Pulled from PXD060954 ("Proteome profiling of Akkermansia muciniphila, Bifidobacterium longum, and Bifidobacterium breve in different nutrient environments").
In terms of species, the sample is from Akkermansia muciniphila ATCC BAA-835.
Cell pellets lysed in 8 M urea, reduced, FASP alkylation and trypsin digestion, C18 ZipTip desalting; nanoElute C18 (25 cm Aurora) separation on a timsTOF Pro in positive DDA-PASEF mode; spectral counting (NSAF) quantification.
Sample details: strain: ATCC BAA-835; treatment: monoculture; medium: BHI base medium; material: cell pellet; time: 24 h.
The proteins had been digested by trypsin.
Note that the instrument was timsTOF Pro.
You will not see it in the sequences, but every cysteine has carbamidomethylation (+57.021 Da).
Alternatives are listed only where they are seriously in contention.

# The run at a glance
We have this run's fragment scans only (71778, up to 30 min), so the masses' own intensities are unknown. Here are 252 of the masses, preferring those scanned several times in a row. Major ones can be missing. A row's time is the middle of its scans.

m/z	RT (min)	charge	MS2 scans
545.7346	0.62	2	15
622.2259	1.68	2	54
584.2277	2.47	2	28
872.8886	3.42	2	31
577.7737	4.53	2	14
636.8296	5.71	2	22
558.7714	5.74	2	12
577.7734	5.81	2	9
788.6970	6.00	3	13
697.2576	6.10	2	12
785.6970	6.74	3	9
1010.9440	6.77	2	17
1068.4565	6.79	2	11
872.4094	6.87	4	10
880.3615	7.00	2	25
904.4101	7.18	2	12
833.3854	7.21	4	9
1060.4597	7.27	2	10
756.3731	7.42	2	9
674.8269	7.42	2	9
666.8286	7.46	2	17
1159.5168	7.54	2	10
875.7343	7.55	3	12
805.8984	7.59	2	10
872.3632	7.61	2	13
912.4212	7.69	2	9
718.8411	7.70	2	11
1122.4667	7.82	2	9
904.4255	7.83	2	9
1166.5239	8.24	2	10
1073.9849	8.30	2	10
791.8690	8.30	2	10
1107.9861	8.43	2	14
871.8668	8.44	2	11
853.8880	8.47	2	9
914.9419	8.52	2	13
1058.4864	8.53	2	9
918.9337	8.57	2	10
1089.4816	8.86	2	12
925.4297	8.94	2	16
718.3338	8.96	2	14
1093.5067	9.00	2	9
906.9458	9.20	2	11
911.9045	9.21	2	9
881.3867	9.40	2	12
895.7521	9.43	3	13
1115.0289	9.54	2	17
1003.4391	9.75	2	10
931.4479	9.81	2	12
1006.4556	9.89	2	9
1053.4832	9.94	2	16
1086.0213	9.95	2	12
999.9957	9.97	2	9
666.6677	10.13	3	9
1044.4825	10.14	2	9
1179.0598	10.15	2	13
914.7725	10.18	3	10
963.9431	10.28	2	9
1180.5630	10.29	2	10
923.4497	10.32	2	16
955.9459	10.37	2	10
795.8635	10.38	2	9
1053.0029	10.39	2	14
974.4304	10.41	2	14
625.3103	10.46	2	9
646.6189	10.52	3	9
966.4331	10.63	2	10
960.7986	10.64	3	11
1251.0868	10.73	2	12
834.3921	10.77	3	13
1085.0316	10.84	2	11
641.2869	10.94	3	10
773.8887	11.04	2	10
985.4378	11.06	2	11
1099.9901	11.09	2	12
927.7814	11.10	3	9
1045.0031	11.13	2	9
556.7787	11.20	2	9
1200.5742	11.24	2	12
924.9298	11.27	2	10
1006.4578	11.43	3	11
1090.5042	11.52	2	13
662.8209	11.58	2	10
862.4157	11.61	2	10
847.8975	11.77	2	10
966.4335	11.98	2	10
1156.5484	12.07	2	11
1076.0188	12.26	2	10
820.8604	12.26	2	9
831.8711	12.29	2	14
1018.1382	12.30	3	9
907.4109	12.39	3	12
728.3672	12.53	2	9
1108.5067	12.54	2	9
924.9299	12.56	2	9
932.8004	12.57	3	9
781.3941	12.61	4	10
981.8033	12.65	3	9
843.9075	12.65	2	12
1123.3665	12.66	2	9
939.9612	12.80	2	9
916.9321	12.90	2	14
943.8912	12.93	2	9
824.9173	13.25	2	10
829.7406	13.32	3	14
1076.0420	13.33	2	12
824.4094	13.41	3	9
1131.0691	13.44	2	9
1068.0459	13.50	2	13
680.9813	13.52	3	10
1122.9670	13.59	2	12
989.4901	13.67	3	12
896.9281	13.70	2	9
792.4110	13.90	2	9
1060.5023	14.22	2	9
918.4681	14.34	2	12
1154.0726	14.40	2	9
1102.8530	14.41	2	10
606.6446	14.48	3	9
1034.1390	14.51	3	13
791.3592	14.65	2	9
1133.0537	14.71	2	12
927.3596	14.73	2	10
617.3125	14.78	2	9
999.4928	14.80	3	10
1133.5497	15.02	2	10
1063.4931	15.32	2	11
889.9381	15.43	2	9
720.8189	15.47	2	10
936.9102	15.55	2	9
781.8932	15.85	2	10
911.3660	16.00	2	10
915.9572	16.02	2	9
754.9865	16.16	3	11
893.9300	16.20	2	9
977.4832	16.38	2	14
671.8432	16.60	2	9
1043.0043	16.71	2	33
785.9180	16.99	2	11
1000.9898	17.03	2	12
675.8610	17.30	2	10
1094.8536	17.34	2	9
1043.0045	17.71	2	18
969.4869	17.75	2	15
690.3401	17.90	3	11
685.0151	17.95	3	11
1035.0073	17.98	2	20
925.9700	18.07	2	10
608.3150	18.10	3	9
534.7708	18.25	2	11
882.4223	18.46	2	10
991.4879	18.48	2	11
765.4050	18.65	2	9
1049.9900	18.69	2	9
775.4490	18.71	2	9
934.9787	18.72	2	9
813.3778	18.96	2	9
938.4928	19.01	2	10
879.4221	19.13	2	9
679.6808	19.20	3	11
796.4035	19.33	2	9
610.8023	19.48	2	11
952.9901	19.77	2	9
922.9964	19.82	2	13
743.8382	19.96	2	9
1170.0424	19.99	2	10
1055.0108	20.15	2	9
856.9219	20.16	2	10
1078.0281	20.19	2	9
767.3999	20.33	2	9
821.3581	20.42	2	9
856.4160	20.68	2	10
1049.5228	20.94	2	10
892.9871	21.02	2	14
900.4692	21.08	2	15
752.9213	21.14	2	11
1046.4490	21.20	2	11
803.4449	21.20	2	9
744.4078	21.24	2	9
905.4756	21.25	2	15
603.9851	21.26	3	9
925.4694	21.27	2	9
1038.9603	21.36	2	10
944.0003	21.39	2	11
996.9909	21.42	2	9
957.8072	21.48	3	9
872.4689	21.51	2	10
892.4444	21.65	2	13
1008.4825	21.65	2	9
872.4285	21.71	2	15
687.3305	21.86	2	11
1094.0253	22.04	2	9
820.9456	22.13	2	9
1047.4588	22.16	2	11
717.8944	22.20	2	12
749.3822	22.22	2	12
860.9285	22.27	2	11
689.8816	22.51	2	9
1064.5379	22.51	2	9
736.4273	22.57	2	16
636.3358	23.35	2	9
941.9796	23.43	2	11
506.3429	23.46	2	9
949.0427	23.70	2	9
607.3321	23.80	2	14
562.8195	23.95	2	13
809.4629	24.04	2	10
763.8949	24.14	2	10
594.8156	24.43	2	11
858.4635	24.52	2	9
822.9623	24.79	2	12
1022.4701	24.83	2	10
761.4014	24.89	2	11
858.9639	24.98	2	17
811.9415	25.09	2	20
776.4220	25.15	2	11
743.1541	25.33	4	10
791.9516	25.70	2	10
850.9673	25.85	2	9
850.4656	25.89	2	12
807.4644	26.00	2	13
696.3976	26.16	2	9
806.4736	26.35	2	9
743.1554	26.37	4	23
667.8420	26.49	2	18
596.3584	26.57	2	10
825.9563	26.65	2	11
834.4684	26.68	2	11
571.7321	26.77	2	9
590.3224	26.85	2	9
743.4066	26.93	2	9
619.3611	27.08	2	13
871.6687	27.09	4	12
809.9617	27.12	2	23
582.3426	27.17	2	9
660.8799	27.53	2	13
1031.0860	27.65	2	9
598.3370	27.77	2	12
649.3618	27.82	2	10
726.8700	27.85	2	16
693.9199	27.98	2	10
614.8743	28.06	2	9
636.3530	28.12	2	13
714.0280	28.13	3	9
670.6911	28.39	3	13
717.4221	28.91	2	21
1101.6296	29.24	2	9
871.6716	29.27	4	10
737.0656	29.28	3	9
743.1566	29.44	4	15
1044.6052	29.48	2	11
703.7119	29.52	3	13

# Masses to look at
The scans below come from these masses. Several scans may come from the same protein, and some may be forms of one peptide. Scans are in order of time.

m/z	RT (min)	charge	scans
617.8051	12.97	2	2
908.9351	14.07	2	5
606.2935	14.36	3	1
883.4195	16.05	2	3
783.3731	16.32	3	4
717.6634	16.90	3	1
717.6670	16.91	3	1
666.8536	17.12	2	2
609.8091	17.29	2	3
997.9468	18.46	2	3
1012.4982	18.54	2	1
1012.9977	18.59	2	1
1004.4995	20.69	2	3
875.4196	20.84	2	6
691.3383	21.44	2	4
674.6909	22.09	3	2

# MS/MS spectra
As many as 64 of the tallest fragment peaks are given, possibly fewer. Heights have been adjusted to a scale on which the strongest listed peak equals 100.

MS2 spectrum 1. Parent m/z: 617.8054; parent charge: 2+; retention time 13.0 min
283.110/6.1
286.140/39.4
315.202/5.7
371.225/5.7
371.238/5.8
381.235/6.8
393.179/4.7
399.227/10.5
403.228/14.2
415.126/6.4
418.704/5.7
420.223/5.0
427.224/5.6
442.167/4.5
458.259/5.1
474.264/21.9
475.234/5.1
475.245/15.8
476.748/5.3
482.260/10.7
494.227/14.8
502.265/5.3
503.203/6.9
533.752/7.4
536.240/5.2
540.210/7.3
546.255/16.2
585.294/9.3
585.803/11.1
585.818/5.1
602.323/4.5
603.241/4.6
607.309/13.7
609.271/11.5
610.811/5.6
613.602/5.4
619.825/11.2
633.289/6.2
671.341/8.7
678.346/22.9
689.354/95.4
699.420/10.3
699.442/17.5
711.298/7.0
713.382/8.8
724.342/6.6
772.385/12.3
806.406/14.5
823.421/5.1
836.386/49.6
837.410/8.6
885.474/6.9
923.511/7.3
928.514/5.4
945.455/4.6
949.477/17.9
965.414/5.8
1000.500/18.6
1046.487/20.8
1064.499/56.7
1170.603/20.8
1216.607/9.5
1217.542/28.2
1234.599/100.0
Peak labels: 403.228 -> y3 | 474.264 -> y4 | 602.323 -> y5 | 689.354 -> y6 | 836.386 -> y7 | 418.704 -> y7++ | 949.477 -> y8 | 475.245 -> y8++ | 1064.499 -> y9 | 286.140 -> b3 | 399.227 -> b4 | 546.255 -> b5 | 633.289 -> b6 | 945.455 -> b9 | 585.294 -> y5-NH3 | 671.341 -> y6-H2O | 885.474 -> y8-CH4SO | 1000.500 -> y9-CH4SO | 1046.487 -> y9-H2O | 482.260 -> b5-CH4SO | 371.225 -> a4 | 585.803 -> p-CH4SO++ | 1234.599 -> p
Best candidate: AVDLM[Oxidation]SQALDR
How sure: 99%
From: KpsF/GutQ family protein (Amuc_0523, B2UNZ1)

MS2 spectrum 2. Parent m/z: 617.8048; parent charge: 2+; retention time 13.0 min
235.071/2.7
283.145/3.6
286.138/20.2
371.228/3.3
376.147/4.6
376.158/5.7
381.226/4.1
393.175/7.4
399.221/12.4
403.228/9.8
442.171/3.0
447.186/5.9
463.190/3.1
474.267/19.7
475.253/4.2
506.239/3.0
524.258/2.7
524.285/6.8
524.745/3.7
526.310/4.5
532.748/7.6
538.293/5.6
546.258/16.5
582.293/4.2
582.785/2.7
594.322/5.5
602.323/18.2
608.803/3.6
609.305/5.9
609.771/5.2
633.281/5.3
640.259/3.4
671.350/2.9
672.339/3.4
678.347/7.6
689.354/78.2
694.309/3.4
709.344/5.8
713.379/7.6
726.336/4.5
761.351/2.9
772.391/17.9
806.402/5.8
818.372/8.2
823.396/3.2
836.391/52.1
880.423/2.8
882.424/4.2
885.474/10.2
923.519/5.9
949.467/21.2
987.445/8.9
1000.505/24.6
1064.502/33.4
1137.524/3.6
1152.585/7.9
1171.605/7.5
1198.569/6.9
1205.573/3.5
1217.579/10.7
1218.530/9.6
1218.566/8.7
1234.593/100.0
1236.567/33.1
Same precursor as scan 1 and at about the same time. Recurring here: scan 1's b6, y3, y4, y5, y6, y7, y8 and y9.
Peak labels: 403.228 -> y3 | 474.267 -> y4 | 602.323 -> y5 | 689.354 -> y6 | 836.391 -> y7 | 949.467 -> y8 | 1064.502 -> y9 | 532.748 -> y9++ | 582.293 -> y10++ | 286.138 -> b3 | 399.221 -> b4 | 546.258 -> b5 | 633.281 -> b6 | 761.351 -> b7 | 671.350 -> y6-H2O | 672.339 -> y6-NH3 | 772.391 -> y7-CH4SO | 818.372 -> y7-H2O | 885.474 -> y8-CH4SO | 1000.505 -> y9-CH4SO | 371.228 -> a4 | 608.803 -> p-H2O++
Best candidate: AVDLM[Oxidation]SQALDR
How sure: 99%
From: KpsF/GutQ family protein (Amuc_0523, B2UNZ1)

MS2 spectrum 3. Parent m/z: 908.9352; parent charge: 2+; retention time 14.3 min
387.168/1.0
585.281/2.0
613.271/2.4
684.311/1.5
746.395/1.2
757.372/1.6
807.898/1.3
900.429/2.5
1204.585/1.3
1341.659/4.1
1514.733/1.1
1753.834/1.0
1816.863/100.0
Peak labels: 746.395 -> y6 | 1204.585 -> y11 | 1341.659 -> y12 | 757.372 -> y14++ | 807.898 -> y15++ | 613.271 -> b6 | 684.311 -> b7 | 387.168 -> b4-H2O | 585.281 -> a6 | 900.429 -> p-NH3++ | 1816.863 -> p
Best candidate: AMTTAHAGACVLLTEDR
How sure: 90%
From: KpsF/GutQ family protein (Amuc_0523, B2UNZ1)

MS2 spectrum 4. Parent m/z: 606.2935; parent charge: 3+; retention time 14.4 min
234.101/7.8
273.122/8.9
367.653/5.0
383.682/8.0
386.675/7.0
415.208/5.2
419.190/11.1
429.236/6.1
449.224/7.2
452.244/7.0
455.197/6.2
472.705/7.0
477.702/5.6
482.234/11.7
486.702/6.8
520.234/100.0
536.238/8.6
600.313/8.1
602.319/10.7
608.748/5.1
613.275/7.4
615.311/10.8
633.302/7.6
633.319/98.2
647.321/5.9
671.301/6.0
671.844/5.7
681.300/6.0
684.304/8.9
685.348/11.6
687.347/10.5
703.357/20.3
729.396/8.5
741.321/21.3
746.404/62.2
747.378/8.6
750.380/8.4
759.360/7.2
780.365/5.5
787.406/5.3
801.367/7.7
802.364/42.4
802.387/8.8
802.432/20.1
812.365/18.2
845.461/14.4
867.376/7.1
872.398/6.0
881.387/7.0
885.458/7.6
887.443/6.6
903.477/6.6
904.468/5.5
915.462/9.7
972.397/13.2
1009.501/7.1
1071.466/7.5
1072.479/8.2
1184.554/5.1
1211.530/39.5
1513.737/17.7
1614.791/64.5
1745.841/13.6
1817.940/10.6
Same neutral mass as scan 3, at another charge and at about the same time. Shared peaks include scan 3's b6, b7 and y6.
Peak labels: 419.190 -> y3 | 520.234 -> y4 | 633.319 -> y5 | 746.404 -> y6 | 845.461 -> y7 | 1513.737 -> y14 | 1614.791 -> y15 | 1745.841 -> y16 | 613.275 -> b6 | 684.304 -> b7 | 741.321 -> b8 | 812.365 -> b9 | 972.397 -> b10 | 486.702 -> b10++ | 1071.466 -> b11 | 536.238 -> b11++ | 1184.554 -> b12 | 273.122 -> y2-NH3 | 615.311 -> y5-H2O | 477.702 -> b10-H2O++
Best candidate: AMTTAHAGACVLLTEDR
How sure: 99%
From: KpsF/GutQ family protein (Amuc_0523, B2UNZ1)

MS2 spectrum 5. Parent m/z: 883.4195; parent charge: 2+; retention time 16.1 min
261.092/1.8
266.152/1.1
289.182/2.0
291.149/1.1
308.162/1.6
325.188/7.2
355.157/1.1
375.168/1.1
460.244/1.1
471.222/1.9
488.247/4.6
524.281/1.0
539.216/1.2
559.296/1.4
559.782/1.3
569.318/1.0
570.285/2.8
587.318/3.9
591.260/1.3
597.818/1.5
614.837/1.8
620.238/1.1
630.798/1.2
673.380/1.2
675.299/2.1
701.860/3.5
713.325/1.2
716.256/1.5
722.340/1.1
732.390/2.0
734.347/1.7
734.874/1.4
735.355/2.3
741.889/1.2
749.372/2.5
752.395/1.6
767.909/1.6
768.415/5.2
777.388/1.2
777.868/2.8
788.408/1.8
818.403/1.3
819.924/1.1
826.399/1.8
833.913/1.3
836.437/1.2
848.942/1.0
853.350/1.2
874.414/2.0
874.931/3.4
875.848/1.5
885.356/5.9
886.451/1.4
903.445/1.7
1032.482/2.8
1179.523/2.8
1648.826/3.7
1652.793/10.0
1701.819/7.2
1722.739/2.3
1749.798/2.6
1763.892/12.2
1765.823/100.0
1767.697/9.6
Peak labels: 289.182 -> y3 | 673.380 -> y7 | 788.408 -> y8 | 903.445 -> y9 | 1032.482 -> y10 | 1179.523 -> y11 | 777.868 -> y14++ | 826.399 -> y15++ | 325.188 -> b3 | 488.247 -> b4 | 587.318 -> b5 | 734.347 -> b6 | 630.798 -> y12-H2O++ | 308.162 -> b3-NH3 | 471.222 -> b4-NH3 | 569.318 -> b5-H2O | 570.285 -> b5-NH3 | 874.414 -> p-H2O++ | 1765.823 -> p
Best candidate: NPIYVM[Oxidation]EDDLAAEAAK
How sure: 99%
From: KpsF/GutQ family protein (Amuc_0523, B2UNZ1)

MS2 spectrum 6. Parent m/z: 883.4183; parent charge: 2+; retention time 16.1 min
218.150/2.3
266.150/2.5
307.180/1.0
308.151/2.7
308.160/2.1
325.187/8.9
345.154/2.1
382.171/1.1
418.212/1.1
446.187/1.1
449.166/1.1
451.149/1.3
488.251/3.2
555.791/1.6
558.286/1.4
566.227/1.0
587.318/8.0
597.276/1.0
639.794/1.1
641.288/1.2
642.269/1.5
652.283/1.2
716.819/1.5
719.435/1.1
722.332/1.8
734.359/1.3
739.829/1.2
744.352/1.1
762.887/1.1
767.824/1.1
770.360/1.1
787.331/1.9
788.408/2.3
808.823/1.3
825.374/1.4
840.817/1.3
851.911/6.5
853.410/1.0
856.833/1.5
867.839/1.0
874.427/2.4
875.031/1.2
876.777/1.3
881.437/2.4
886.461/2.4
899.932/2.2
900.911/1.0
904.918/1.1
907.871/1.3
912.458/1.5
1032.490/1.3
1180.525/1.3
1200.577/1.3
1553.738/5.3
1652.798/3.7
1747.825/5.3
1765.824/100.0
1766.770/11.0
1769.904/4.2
The same precursor as scan 5 and at about the same time. Recurring here: scan 5's b3, b4, b5, b6, y8 and y10.
Peak labels: 218.150 -> y2 | 788.408 -> y8 | 1032.490 -> y10 | 639.794 -> y12++ | 325.187 -> b3 | 488.251 -> b4 | 587.318 -> b5 | 734.359 -> b6 | 307.180 -> b3-H2O | 308.160 -> b3-NH3 | 874.427 -> p-H2O++ | 1765.824 -> p
Best candidate: NPIYVM[Oxidation]EDDLAAEAAK
How sure: 90%
From: KpsF/GutQ family protein (Amuc_0523, B2UNZ1)

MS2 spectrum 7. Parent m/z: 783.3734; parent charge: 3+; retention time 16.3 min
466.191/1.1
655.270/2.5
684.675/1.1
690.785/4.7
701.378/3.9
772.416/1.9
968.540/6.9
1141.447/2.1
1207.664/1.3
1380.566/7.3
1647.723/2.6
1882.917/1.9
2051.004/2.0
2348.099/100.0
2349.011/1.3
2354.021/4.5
Peak labels: nothing assigned
Best candidate: unassigned

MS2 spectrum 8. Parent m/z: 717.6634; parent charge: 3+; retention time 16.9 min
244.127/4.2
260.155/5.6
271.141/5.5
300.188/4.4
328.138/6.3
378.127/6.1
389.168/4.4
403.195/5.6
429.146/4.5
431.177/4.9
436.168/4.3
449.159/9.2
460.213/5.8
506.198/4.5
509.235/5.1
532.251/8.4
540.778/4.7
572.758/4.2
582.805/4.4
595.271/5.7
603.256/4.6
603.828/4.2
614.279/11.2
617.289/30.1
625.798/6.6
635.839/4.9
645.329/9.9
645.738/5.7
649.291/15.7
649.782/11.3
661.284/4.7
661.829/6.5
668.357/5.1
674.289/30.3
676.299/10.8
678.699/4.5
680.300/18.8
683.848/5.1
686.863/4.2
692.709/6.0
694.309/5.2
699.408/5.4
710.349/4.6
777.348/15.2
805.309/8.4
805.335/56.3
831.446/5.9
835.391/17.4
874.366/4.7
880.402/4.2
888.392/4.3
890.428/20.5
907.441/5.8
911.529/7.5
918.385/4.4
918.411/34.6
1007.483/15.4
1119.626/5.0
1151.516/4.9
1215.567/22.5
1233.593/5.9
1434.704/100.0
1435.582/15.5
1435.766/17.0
Peak labels: 649.291 -> y5 | 835.391 -> y7 | 1007.483 -> y9 | 1233.593 -> y11 | 617.289 -> y11++ | 603.256 -> b5 | 674.289 -> b6 | 805.335 -> b7 | 918.411 -> b8 | 572.758 -> b10++ | 403.195 -> y3-NH3 | 1215.567 -> y11-H2O | 614.279 -> b11-H2O++ | 389.168 -> int(ETAS)
Best candidate: RGEEMAMLPETASVNDCLK
How sure: 90%
From: KpsF/GutQ family protein (Amuc_0523, B2UNZ1)

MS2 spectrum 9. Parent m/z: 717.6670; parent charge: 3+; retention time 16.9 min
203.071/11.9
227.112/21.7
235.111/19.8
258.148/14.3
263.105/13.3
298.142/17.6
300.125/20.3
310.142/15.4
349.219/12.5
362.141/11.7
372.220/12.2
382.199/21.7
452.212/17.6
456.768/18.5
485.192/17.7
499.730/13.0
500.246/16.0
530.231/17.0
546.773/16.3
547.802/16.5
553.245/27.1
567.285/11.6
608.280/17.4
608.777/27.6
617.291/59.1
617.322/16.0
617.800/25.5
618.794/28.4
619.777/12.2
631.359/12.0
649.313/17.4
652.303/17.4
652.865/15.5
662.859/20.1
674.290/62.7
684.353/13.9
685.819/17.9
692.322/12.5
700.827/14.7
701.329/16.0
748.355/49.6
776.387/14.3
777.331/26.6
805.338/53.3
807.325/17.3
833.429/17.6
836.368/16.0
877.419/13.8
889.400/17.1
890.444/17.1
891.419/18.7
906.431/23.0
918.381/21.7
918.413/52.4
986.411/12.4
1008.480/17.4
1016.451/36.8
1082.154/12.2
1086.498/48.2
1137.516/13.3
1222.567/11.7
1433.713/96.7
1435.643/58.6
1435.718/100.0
Same precursor as scan 8 and at about the same time. Shared peaks include scan 8's b6, b8 and y11++.
Peak labels: 906.431 -> y8 | 617.291 -> y11++ | 674.290 -> b6 | 918.413 -> b8 | 889.400 -> y8-NH3 | 608.280 -> y11-H2O++ | 608.777 -> y11-NH3++
Best candidate: RGEEMAMLPETASVNDCLK
How sure: 90%
From: KpsF/GutQ family protein (Amuc_0523, B2UNZ1)

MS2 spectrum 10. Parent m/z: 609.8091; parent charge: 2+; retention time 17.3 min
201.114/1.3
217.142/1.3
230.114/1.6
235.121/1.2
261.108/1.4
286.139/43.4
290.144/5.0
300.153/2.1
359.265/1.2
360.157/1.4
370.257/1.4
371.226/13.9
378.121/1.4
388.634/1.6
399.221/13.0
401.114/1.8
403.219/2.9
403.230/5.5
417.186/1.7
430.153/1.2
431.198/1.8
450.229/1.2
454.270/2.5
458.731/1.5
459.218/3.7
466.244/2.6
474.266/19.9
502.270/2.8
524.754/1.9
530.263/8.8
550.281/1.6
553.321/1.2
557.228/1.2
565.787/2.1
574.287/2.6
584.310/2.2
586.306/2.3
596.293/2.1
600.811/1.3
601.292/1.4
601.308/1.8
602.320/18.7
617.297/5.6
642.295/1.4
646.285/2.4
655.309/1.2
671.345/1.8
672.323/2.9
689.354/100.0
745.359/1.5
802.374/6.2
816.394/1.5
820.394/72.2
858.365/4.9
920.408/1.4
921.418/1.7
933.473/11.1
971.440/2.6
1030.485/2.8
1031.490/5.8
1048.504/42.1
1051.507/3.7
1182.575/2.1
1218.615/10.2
Against scan 2, this peptide measures about 15.99 Da lighter. The peaks in common include that scan's b3, b4, y3, y4, y5 and y6. Shifted by that mass: that scan's b5 to 530.263, b6 to 617.297, b7 to 745.359, y7 to 820.394, y8 to 933.473.
Peak labels: 290.144 -> y2 | 403.230 -> y3 | 474.266 -> y4 | 602.320 -> y5 | 689.354 -> y6 | 820.394 -> y7 | 933.473 -> y8 | 1048.504 -> y9 | 524.754 -> y9++ | 574.287 -> y10++ | 286.139 -> b3 | 399.221 -> b4 | 530.263 -> b5 | 617.297 -> b6 | 745.359 -> b7 | 816.394 -> b8 | 584.310 -> y5-H2O | 671.345 -> y6-H2O | 672.323 -> y6-NH3 | 802.374 -> y7-H2O | 458.731 -> y8-NH3++ | 1030.485 -> y9-H2O | 1031.490 -> y9-NH3 | 565.787 -> y10-NH3++ | 371.226 -> a4 | 502.270 -> a5 | 600.811 -> p-H2O++ | 601.292 -> p-NH3++ | 1218.615 -> p | 300.153 -> int(ALD) | 360.157 -> int(DLM) | 601.308 -> p-H2O++ 13C
Best candidate: AVDLMSQALDR
How sure: 99%
From: KpsF/GutQ family protein (Amuc_0523, B2UNZ1)

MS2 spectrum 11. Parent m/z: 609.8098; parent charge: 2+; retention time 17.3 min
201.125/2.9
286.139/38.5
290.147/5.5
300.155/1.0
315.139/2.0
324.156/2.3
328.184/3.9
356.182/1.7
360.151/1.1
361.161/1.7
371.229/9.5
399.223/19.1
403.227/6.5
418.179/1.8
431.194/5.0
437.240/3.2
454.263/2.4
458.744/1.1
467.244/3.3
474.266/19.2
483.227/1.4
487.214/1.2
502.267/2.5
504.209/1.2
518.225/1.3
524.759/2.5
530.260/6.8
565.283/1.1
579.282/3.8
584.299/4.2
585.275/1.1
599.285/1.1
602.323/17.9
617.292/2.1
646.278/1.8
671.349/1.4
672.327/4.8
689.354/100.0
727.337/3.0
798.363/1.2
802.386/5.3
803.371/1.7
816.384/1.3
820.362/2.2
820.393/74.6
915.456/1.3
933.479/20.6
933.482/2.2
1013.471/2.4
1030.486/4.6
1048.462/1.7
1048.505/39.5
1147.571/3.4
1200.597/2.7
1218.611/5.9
The same precursor as scan 10 and at about the same time. The peaks in common include scan 10's y3, y4, y5, y6, y7, y8, y9 and y9++.
Peak labels: 290.147 -> y2 | 403.227 -> y3 | 474.266 -> y4 | 602.323 -> y5 | 689.354 -> y6 | 820.393 -> y7 | 933.482 -> y8 | 467.244 -> y8++ | 1048.505 -> y9 | 524.759 -> y9++ | 1147.571 -> y10 | 286.139 -> b3 | 399.223 -> b4 | 530.260 -> b5 | 617.292 -> b6 | 816.384 -> b8 | 671.349 -> y6-H2O | 672.327 -> y6-NH3 | 802.386 -> y7-H2O | 803.371 -> y7-NH3 | 915.456 -> y8-H2O | 1030.486 -> y9-H2O | 565.283 -> y10-H2O++ | 599.285 -> b6-H2O | 727.337 -> b7-H2O | 371.229 -> a4 | 502.267 -> a5 | 1218.611 -> p | 300.155 -> int(ALD) | 328.184 -> int(VDL)
Best candidate: AVDLMSQALDR
How sure: 99%
From: KpsF/GutQ family protein (Amuc_0523, B2UNZ1)

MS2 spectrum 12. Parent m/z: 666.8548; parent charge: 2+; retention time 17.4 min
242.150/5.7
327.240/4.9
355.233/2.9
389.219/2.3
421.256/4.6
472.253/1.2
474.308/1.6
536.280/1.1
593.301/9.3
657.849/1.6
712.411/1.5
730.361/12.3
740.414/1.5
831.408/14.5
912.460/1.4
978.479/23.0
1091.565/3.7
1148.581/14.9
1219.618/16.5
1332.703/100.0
Peak labels: 421.256 -> y3 | 536.280 -> y4 | 593.301 -> y5 | 730.361 -> y6 | 831.408 -> y7 | 978.479 -> y8 | 1091.565 -> y9 | 1148.581 -> y10 | 1219.618 -> y11 | 242.150 -> b3 | 355.233 -> b4 | 740.414 -> b7 | 912.460 -> b9 | 327.240 -> a4 | 712.411 -> a7 | 657.849 -> p-H2O++ | 1332.703 -> p | 389.219 -> int(AGIF)
Best candidate: LAGIFTHGDFVR
How sure: 99%
From: KpsF/GutQ family protein (Amuc_0523, B2UNZ1)

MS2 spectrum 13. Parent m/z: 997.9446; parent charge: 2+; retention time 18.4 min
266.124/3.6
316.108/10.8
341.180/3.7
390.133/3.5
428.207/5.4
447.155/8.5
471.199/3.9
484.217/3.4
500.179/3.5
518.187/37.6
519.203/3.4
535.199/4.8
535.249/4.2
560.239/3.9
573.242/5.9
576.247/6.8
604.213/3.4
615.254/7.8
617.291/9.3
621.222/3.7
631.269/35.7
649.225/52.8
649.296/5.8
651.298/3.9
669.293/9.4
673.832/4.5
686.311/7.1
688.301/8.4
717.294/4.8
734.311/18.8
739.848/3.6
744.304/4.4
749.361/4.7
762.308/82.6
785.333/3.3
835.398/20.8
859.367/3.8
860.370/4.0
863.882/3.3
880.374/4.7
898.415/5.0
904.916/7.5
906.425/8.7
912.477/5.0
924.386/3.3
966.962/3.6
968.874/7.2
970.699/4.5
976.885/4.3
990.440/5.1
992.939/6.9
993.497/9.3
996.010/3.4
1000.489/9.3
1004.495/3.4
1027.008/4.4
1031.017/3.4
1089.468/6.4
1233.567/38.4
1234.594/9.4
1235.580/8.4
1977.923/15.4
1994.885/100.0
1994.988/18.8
Against scan 8, this peptide measures about 156.09 Da lighter. Recurring here: that scan's y5, y7, y11 and y11++. Shifted by that mass: scan 8's b5 to 447.155 (b4 here), b6 to 518.187 (b5 here), b8 to 762.308 (b7 here).
Peak labels: 535.249 -> y4 | 649.296 -> y5 | 835.398 -> y7 | 906.425 -> y8 | 1233.567 -> y11 | 617.291 -> y11++ | 673.832 -> y12++ | 904.916 -> y16++ | 316.108 -> b3 | 447.155 -> b4 | 518.187 -> b5 | 649.225 -> b6 | 762.308 -> b7 | 859.367 -> b8 | 1089.468 -> b10 | 990.440 -> y9-NH3 | 500.179 -> b5-H2O | 744.304 -> b7-H2O | 1994.885 -> p | 390.133 -> int(EEM) | 860.370 -> b8 13C
Best candidate: GEEMAMLPETASVNDCLK
How sure: 99%
From: KpsF/GutQ family protein (Amuc_0523, B2UNZ1)

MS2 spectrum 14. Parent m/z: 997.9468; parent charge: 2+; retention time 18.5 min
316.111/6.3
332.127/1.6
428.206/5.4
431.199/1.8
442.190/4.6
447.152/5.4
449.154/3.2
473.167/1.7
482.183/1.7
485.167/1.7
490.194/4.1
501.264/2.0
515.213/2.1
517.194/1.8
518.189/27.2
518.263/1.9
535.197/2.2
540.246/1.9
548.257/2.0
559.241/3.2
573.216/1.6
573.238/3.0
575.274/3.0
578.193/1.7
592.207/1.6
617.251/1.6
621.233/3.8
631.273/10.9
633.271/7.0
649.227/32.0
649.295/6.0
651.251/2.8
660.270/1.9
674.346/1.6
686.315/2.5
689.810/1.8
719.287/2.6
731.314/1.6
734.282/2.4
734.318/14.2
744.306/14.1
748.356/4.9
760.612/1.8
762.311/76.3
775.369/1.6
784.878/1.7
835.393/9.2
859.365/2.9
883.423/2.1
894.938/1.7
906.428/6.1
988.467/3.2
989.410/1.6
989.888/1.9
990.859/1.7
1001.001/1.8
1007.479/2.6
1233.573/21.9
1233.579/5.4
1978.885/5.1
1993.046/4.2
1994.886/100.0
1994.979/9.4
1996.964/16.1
Same precursor as scan 13 and at about the same time. The peaks in common include scan 13's b5, b6, b7, b8, y5, y7, y8 and y11.
Peak labels: 649.295 -> y5 | 748.356 -> y6 | 835.393 -> y7 | 906.428 -> y8 | 1007.479 -> y9 | 1233.579 -> y11 | 316.111 -> b3 | 447.152 -> b4 | 518.189 -> b5 | 649.227 -> b6 | 762.311 -> b7 | 859.365 -> b8 | 744.306 -> b7-H2O | 490.194 -> a5 | 621.233 -> a6 | 734.318 -> a7 | 1994.886 -> p | 332.127 -> int(EMA)
Best candidate: GEEMAMLPETASVNDCLK
How sure: 99%
From: KpsF/GutQ family protein (Amuc_0523, B2UNZ1)

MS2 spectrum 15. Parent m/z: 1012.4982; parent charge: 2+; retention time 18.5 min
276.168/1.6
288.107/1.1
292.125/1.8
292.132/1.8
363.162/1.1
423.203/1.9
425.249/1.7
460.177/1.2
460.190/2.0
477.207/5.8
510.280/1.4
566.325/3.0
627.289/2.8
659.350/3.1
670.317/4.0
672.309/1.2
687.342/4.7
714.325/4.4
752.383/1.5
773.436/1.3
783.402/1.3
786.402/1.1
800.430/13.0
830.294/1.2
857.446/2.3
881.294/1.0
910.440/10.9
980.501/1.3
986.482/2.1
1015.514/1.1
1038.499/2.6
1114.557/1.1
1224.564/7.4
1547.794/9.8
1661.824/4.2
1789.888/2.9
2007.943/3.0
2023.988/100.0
Peak labels: 276.168 -> y2 | 423.203 -> y3 | 627.289 -> y5 | 714.325 -> y6 | 910.440 -> y8 | 1038.499 -> y9 | 1224.564 -> y11 | 1547.794 -> y14 | 1661.824 -> y15 | 1789.888 -> y17 | 292.132 -> b3 | 363.162 -> b4 | 477.207 -> b5 | 687.342 -> b7 | 800.430 -> b8 | 857.446 -> b9 | 986.482 -> b10 | 1114.557 -> b11 | 460.177 -> b5-NH3 | 670.317 -> b7-NH3 | 783.402 -> b8-NH3 | 659.350 -> a7 | 980.501 -> p-CH4SO++ | 2023.988 -> p
Best candidate: AYGANPLIGEQPVSGFM[Oxidation]TR
How sure: 99%
From: KpsF/GutQ family protein (Amuc_0523, B2UNZ1)

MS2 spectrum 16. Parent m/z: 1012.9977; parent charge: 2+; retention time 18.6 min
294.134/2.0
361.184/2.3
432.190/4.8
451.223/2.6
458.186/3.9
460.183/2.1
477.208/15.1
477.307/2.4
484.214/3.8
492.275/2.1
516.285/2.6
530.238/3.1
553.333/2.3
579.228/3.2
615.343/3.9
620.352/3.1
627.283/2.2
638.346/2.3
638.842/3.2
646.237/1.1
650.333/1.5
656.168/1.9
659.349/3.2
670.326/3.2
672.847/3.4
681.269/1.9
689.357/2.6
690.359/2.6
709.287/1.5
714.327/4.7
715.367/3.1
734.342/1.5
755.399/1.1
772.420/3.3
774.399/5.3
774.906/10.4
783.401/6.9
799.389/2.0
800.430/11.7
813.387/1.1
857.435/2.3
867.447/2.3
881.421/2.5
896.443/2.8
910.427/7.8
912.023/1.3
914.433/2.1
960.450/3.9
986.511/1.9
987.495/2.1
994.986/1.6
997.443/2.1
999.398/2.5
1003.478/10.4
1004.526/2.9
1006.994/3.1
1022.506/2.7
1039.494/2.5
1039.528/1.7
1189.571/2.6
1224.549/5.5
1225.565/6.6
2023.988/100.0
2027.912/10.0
Peak labels: 627.283 -> y5 | 714.327 -> y6 | 813.387 -> y7 | 910.427 -> y8 | 1224.549 -> y11 | 774.399 -> y14++ | 477.208 -> b5 | 800.430 -> b8 | 857.435 -> b9 | 986.511 -> b10 | 460.183 -> b5-NH3 | 670.326 -> b7-NH3 | 783.401 -> b8-NH3 | 1003.478 -> p-H2O++ | 2023.988 -> p | 638.346 -> int(PLIGEQ) | 774.906 -> y14++ 13C
Best candidate: AYGANPLIGEQPVSGFM[Oxidation]TR with an M+1 precursor
How sure: 90%
From: KpsF/GutQ family protein (Amuc_0523, B2UNZ1)

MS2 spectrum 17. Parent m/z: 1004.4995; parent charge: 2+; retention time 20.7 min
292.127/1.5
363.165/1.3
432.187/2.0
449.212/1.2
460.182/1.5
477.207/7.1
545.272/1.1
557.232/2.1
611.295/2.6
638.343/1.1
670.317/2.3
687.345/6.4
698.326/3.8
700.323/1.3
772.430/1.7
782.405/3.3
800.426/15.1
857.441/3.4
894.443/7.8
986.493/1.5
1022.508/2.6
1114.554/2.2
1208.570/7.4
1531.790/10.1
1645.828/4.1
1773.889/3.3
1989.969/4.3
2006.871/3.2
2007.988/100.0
Against scan 15, this peptide measures about 16.00 Da lighter. Recurring here: that scan's b3, b4, b5, b7, b8, b9, b10 and b11. Moved by the same mass: scan 15's y5 to 611.295, y6 to 698.326, y8 to 894.443, y9 to 1022.508, y11 to 1208.570.
Peak labels: 611.295 -> y5 | 698.326 -> y6 | 894.443 -> y8 | 1022.508 -> y9 | 1208.570 -> y11 | 1531.790 -> y14 | 1645.828 -> y15 | 1773.889 -> y17 | 292.127 -> b3 | 363.165 -> b4 | 477.207 -> b5 | 687.345 -> b7 | 800.426 -> b8 | 857.441 -> b9 | 986.493 -> b10 | 1114.554 -> b11 | 460.182 -> b5-NH3 | 557.232 -> b6-NH3 | 670.317 -> b7-NH3 | 449.212 -> a5 | 772.430 -> a8 | 2007.988 -> p
Best candidate: AYGANPLIGEQPVSGFMTR
How sure: 99%
From: KpsF/GutQ family protein (Amuc_0523, B2UNZ1)

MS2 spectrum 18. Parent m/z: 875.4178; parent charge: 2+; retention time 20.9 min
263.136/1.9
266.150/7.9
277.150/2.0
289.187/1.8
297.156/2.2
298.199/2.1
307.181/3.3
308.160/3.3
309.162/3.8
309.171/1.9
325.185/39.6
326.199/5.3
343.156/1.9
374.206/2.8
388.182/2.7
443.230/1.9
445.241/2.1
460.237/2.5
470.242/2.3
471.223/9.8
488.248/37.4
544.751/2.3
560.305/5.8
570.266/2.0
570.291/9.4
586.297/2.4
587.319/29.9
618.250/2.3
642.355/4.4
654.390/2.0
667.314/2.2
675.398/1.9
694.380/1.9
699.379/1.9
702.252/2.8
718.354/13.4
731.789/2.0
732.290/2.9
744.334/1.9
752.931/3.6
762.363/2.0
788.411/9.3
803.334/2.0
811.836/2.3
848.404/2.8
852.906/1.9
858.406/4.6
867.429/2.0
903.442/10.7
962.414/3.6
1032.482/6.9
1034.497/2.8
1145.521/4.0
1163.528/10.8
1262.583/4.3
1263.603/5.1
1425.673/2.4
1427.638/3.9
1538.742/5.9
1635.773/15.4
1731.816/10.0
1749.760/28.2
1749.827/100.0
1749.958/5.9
Compared with scan 6, the neutral mass is about 16.00 Da lighter. Shared peaks include that scan's b3, b4, b5, y8 and y10. Moved by the same mass: scan 6's b6 to 718.354.
Peak labels: 289.187 -> y3 | 560.305 -> y6 | 788.411 -> y8 | 903.442 -> y9 | 1032.482 -> y10 | 1163.528 -> y11 | 1262.583 -> y12 | 1425.673 -> y13 | 1538.742 -> y14 | 1635.773 -> y15 | 325.185 -> b3 | 488.248 -> b4 | 587.319 -> b5 | 718.354 -> b6 | 962.414 -> b8 | 1145.521 -> y11-H2O | 307.181 -> b3-H2O | 308.160 -> b3-NH3 | 470.242 -> b4-H2O | 471.223 -> b4-NH3 | 570.291 -> b5-NH3 | 1749.827 -> p | 263.136 -> int(YV) | 374.206 -> int(PIY)
Best candidate: NPIYVMEDDLAAEAAK
How sure: 99%
From: KpsF/GutQ family protein (Amuc_0523, B2UNZ1)

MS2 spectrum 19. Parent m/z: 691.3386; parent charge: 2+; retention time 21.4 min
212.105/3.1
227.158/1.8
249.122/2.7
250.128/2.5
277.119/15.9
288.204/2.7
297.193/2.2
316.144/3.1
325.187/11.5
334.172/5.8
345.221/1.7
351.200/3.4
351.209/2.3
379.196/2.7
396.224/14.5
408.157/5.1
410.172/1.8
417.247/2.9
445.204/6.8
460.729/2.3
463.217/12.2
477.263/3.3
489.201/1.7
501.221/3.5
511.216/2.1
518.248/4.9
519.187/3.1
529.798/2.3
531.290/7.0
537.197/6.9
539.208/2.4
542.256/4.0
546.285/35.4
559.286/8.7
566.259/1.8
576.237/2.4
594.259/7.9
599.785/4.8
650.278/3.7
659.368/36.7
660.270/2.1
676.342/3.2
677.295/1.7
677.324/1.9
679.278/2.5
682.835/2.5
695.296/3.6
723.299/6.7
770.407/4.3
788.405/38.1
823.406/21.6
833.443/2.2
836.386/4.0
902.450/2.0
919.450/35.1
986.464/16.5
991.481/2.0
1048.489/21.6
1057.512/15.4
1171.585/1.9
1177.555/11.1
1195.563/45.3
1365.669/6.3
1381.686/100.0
Peak labels: 288.204 -> y2 | 417.247 -> y3 | 546.285 -> y4 | 659.368 -> y5 | 788.405 -> y6 | 919.450 -> y7 | 1048.489 -> y8 | 1195.563 -> y9 | 334.172 -> b3 | 463.217 -> b4 | 594.259 -> b5 | 723.299 -> b6 | 836.386 -> b7 | 770.407 -> y6-H2O | 1177.555 -> y9-H2O | 445.204 -> b4-H2O | 566.259 -> a5 | 682.835 -> p-NH3++ | 249.122 -> int(FE-CO) | 277.119 -> int(FE) | 408.157 -> int(FEM) | 501.221 -> int(EIEE) | 537.197 -> int(FEME)
Best candidate: SVFEMEIEELR
How sure: 99%
From: KpsF/GutQ family protein (Amuc_0523, B2UNZ1)

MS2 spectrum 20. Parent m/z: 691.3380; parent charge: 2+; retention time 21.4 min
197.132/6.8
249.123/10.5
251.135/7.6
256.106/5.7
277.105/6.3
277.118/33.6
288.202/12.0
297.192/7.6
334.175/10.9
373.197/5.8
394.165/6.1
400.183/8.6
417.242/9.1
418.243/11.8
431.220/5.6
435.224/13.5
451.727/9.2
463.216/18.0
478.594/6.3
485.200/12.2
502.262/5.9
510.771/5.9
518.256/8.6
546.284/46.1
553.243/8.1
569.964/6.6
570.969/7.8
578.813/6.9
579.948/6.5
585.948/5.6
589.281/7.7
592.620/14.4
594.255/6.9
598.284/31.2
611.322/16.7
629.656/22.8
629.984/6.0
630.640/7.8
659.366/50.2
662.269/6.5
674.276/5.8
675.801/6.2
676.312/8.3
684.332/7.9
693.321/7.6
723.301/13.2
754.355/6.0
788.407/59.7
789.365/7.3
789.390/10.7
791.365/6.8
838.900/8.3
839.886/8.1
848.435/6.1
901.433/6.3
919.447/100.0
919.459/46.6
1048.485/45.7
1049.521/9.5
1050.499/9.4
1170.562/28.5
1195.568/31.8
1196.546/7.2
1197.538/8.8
The same precursor as scan 19 and at about the same time. Shared peaks include that scan's y2, y3, y4, y5, y6, y7, y8 and y9.
Peak labels: 288.202 -> y2 | 417.242 -> y3 | 546.284 -> y4 | 659.366 -> y5 | 788.407 -> y6 | 919.459 -> y7 | 1048.485 -> y8 | 1195.568 -> y9 | 598.284 -> y9++ | 334.175 -> b3 | 463.216 -> b4 | 594.255 -> b5 | 723.301 -> b6 | 901.433 -> y7-H2O | 589.281 -> y9-H2O++ | 435.224 -> a4 | 249.123 -> int(FE-CO) | 277.118 -> int(FE)
Best candidate: SVFEMEIEELR
How sure: 99%
From: KpsF/GutQ family protein (Amuc_0523, B2UNZ1)

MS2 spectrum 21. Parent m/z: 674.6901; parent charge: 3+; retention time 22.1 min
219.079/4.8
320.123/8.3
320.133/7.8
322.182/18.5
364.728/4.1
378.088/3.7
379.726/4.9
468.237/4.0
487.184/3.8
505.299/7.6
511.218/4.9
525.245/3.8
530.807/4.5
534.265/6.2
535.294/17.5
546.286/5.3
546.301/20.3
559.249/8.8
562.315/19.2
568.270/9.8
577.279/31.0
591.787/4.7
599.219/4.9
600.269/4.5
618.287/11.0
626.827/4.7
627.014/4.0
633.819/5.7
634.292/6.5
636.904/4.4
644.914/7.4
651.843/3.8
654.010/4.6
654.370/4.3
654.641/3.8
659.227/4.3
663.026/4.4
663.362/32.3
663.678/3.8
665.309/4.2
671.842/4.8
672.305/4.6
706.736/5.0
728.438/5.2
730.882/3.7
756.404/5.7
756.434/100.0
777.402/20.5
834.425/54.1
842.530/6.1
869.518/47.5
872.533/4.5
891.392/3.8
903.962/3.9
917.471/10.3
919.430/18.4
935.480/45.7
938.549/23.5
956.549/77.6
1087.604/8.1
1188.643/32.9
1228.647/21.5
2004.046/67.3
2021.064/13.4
Peak labels: 505.299 -> y5 | 562.315 -> y6 | 663.362 -> y7 | 777.402 -> y8 | 834.425 -> y9 | 935.480 -> y10 | 468.237 -> y10++ | 577.279 -> y12++ | 633.819 -> y13++ | 546.301 -> b4 | 322.182 -> b5++ | 756.434 -> b6 | 869.518 -> b7 | 956.549 -> b8 | 1087.604 -> b9 | 1188.643 -> b10 | 730.882 -> b13++ | 917.471 -> y10-H2O | 525.245 -> y11-NH3++ | 568.270 -> y12-H2O++ | 938.549 -> b8-H2O | 535.294 -> b9-H2O++ | 1228.647 -> b11-NH3 | 671.842 -> b12-NH3++ | 728.438 -> a6 | 219.079 -> int(SM) | 320.123 -> int(SMT)
Best candidate: RFELPIISMTGNTGSSLAK
How sure: 99%
From: KpsF/GutQ family protein (Amuc_0523, B2UNZ1)

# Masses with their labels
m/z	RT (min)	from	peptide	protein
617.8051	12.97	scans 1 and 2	AVDLM[Oxidation]SQALDR	KpsF/GutQ family protein (B2UNZ1)
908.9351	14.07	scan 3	AMTTAHAGACVLLTEDR	KpsF/GutQ family protein (B2UNZ1)
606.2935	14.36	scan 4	AMTTAHAGACVLLTEDR	KpsF/GutQ family protein (B2UNZ1)
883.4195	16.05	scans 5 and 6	NPIYVM[Oxidation]EDDLAAEAAK	KpsF/GutQ family protein (B2UNZ1)
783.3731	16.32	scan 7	unknown	-
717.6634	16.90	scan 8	RGEEMAMLPETASVNDCLK	KpsF/GutQ family protein (B2UNZ1)
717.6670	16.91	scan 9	RGEEMAMLPETASVNDCLK	KpsF/GutQ family protein (B2UNZ1)
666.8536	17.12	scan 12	LAGIFTHGDFVR	KpsF/GutQ family protein (B2UNZ1)
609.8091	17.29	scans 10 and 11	AVDLMSQALDR	KpsF/GutQ family protein (B2UNZ1)
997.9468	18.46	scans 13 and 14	GEEMAMLPETASVNDCLK	KpsF/GutQ family protein (B2UNZ1)
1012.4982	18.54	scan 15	AYGANPLIGEQPVSGFM[Oxidation]TR	KpsF/GutQ family protein (B2UNZ1)
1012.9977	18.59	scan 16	AYGANPLIGEQPVSGFM[Oxidation]TR with an M+1 precursor	KpsF/GutQ family protein (B2UNZ1)
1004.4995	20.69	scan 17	AYGANPLIGEQPVSGFMTR	KpsF/GutQ family protein (B2UNZ1)
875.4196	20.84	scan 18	NPIYVMEDDLAAEAAK	KpsF/GutQ family protein (B2UNZ1)
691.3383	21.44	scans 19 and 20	SVFEMEIEELR	KpsF/GutQ family protein (B2UNZ1)
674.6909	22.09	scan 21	RFELPIISMTGNTGSSLAK	KpsF/GutQ family protein (B2UNZ1)

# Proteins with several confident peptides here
- Scans 1, 2, 3, 4, 5, 6, 8, 9, 10, 11, 12, 13, 14, 15, 16, 17, 18, 19, 20 and 21: 9 peptides of KpsF/GutQ family protein (Amuc_0523, B2UNZ1). These scans cover residues 9-19, 32-42, 115-133, 206-241 and 243-289 of its 323 residues.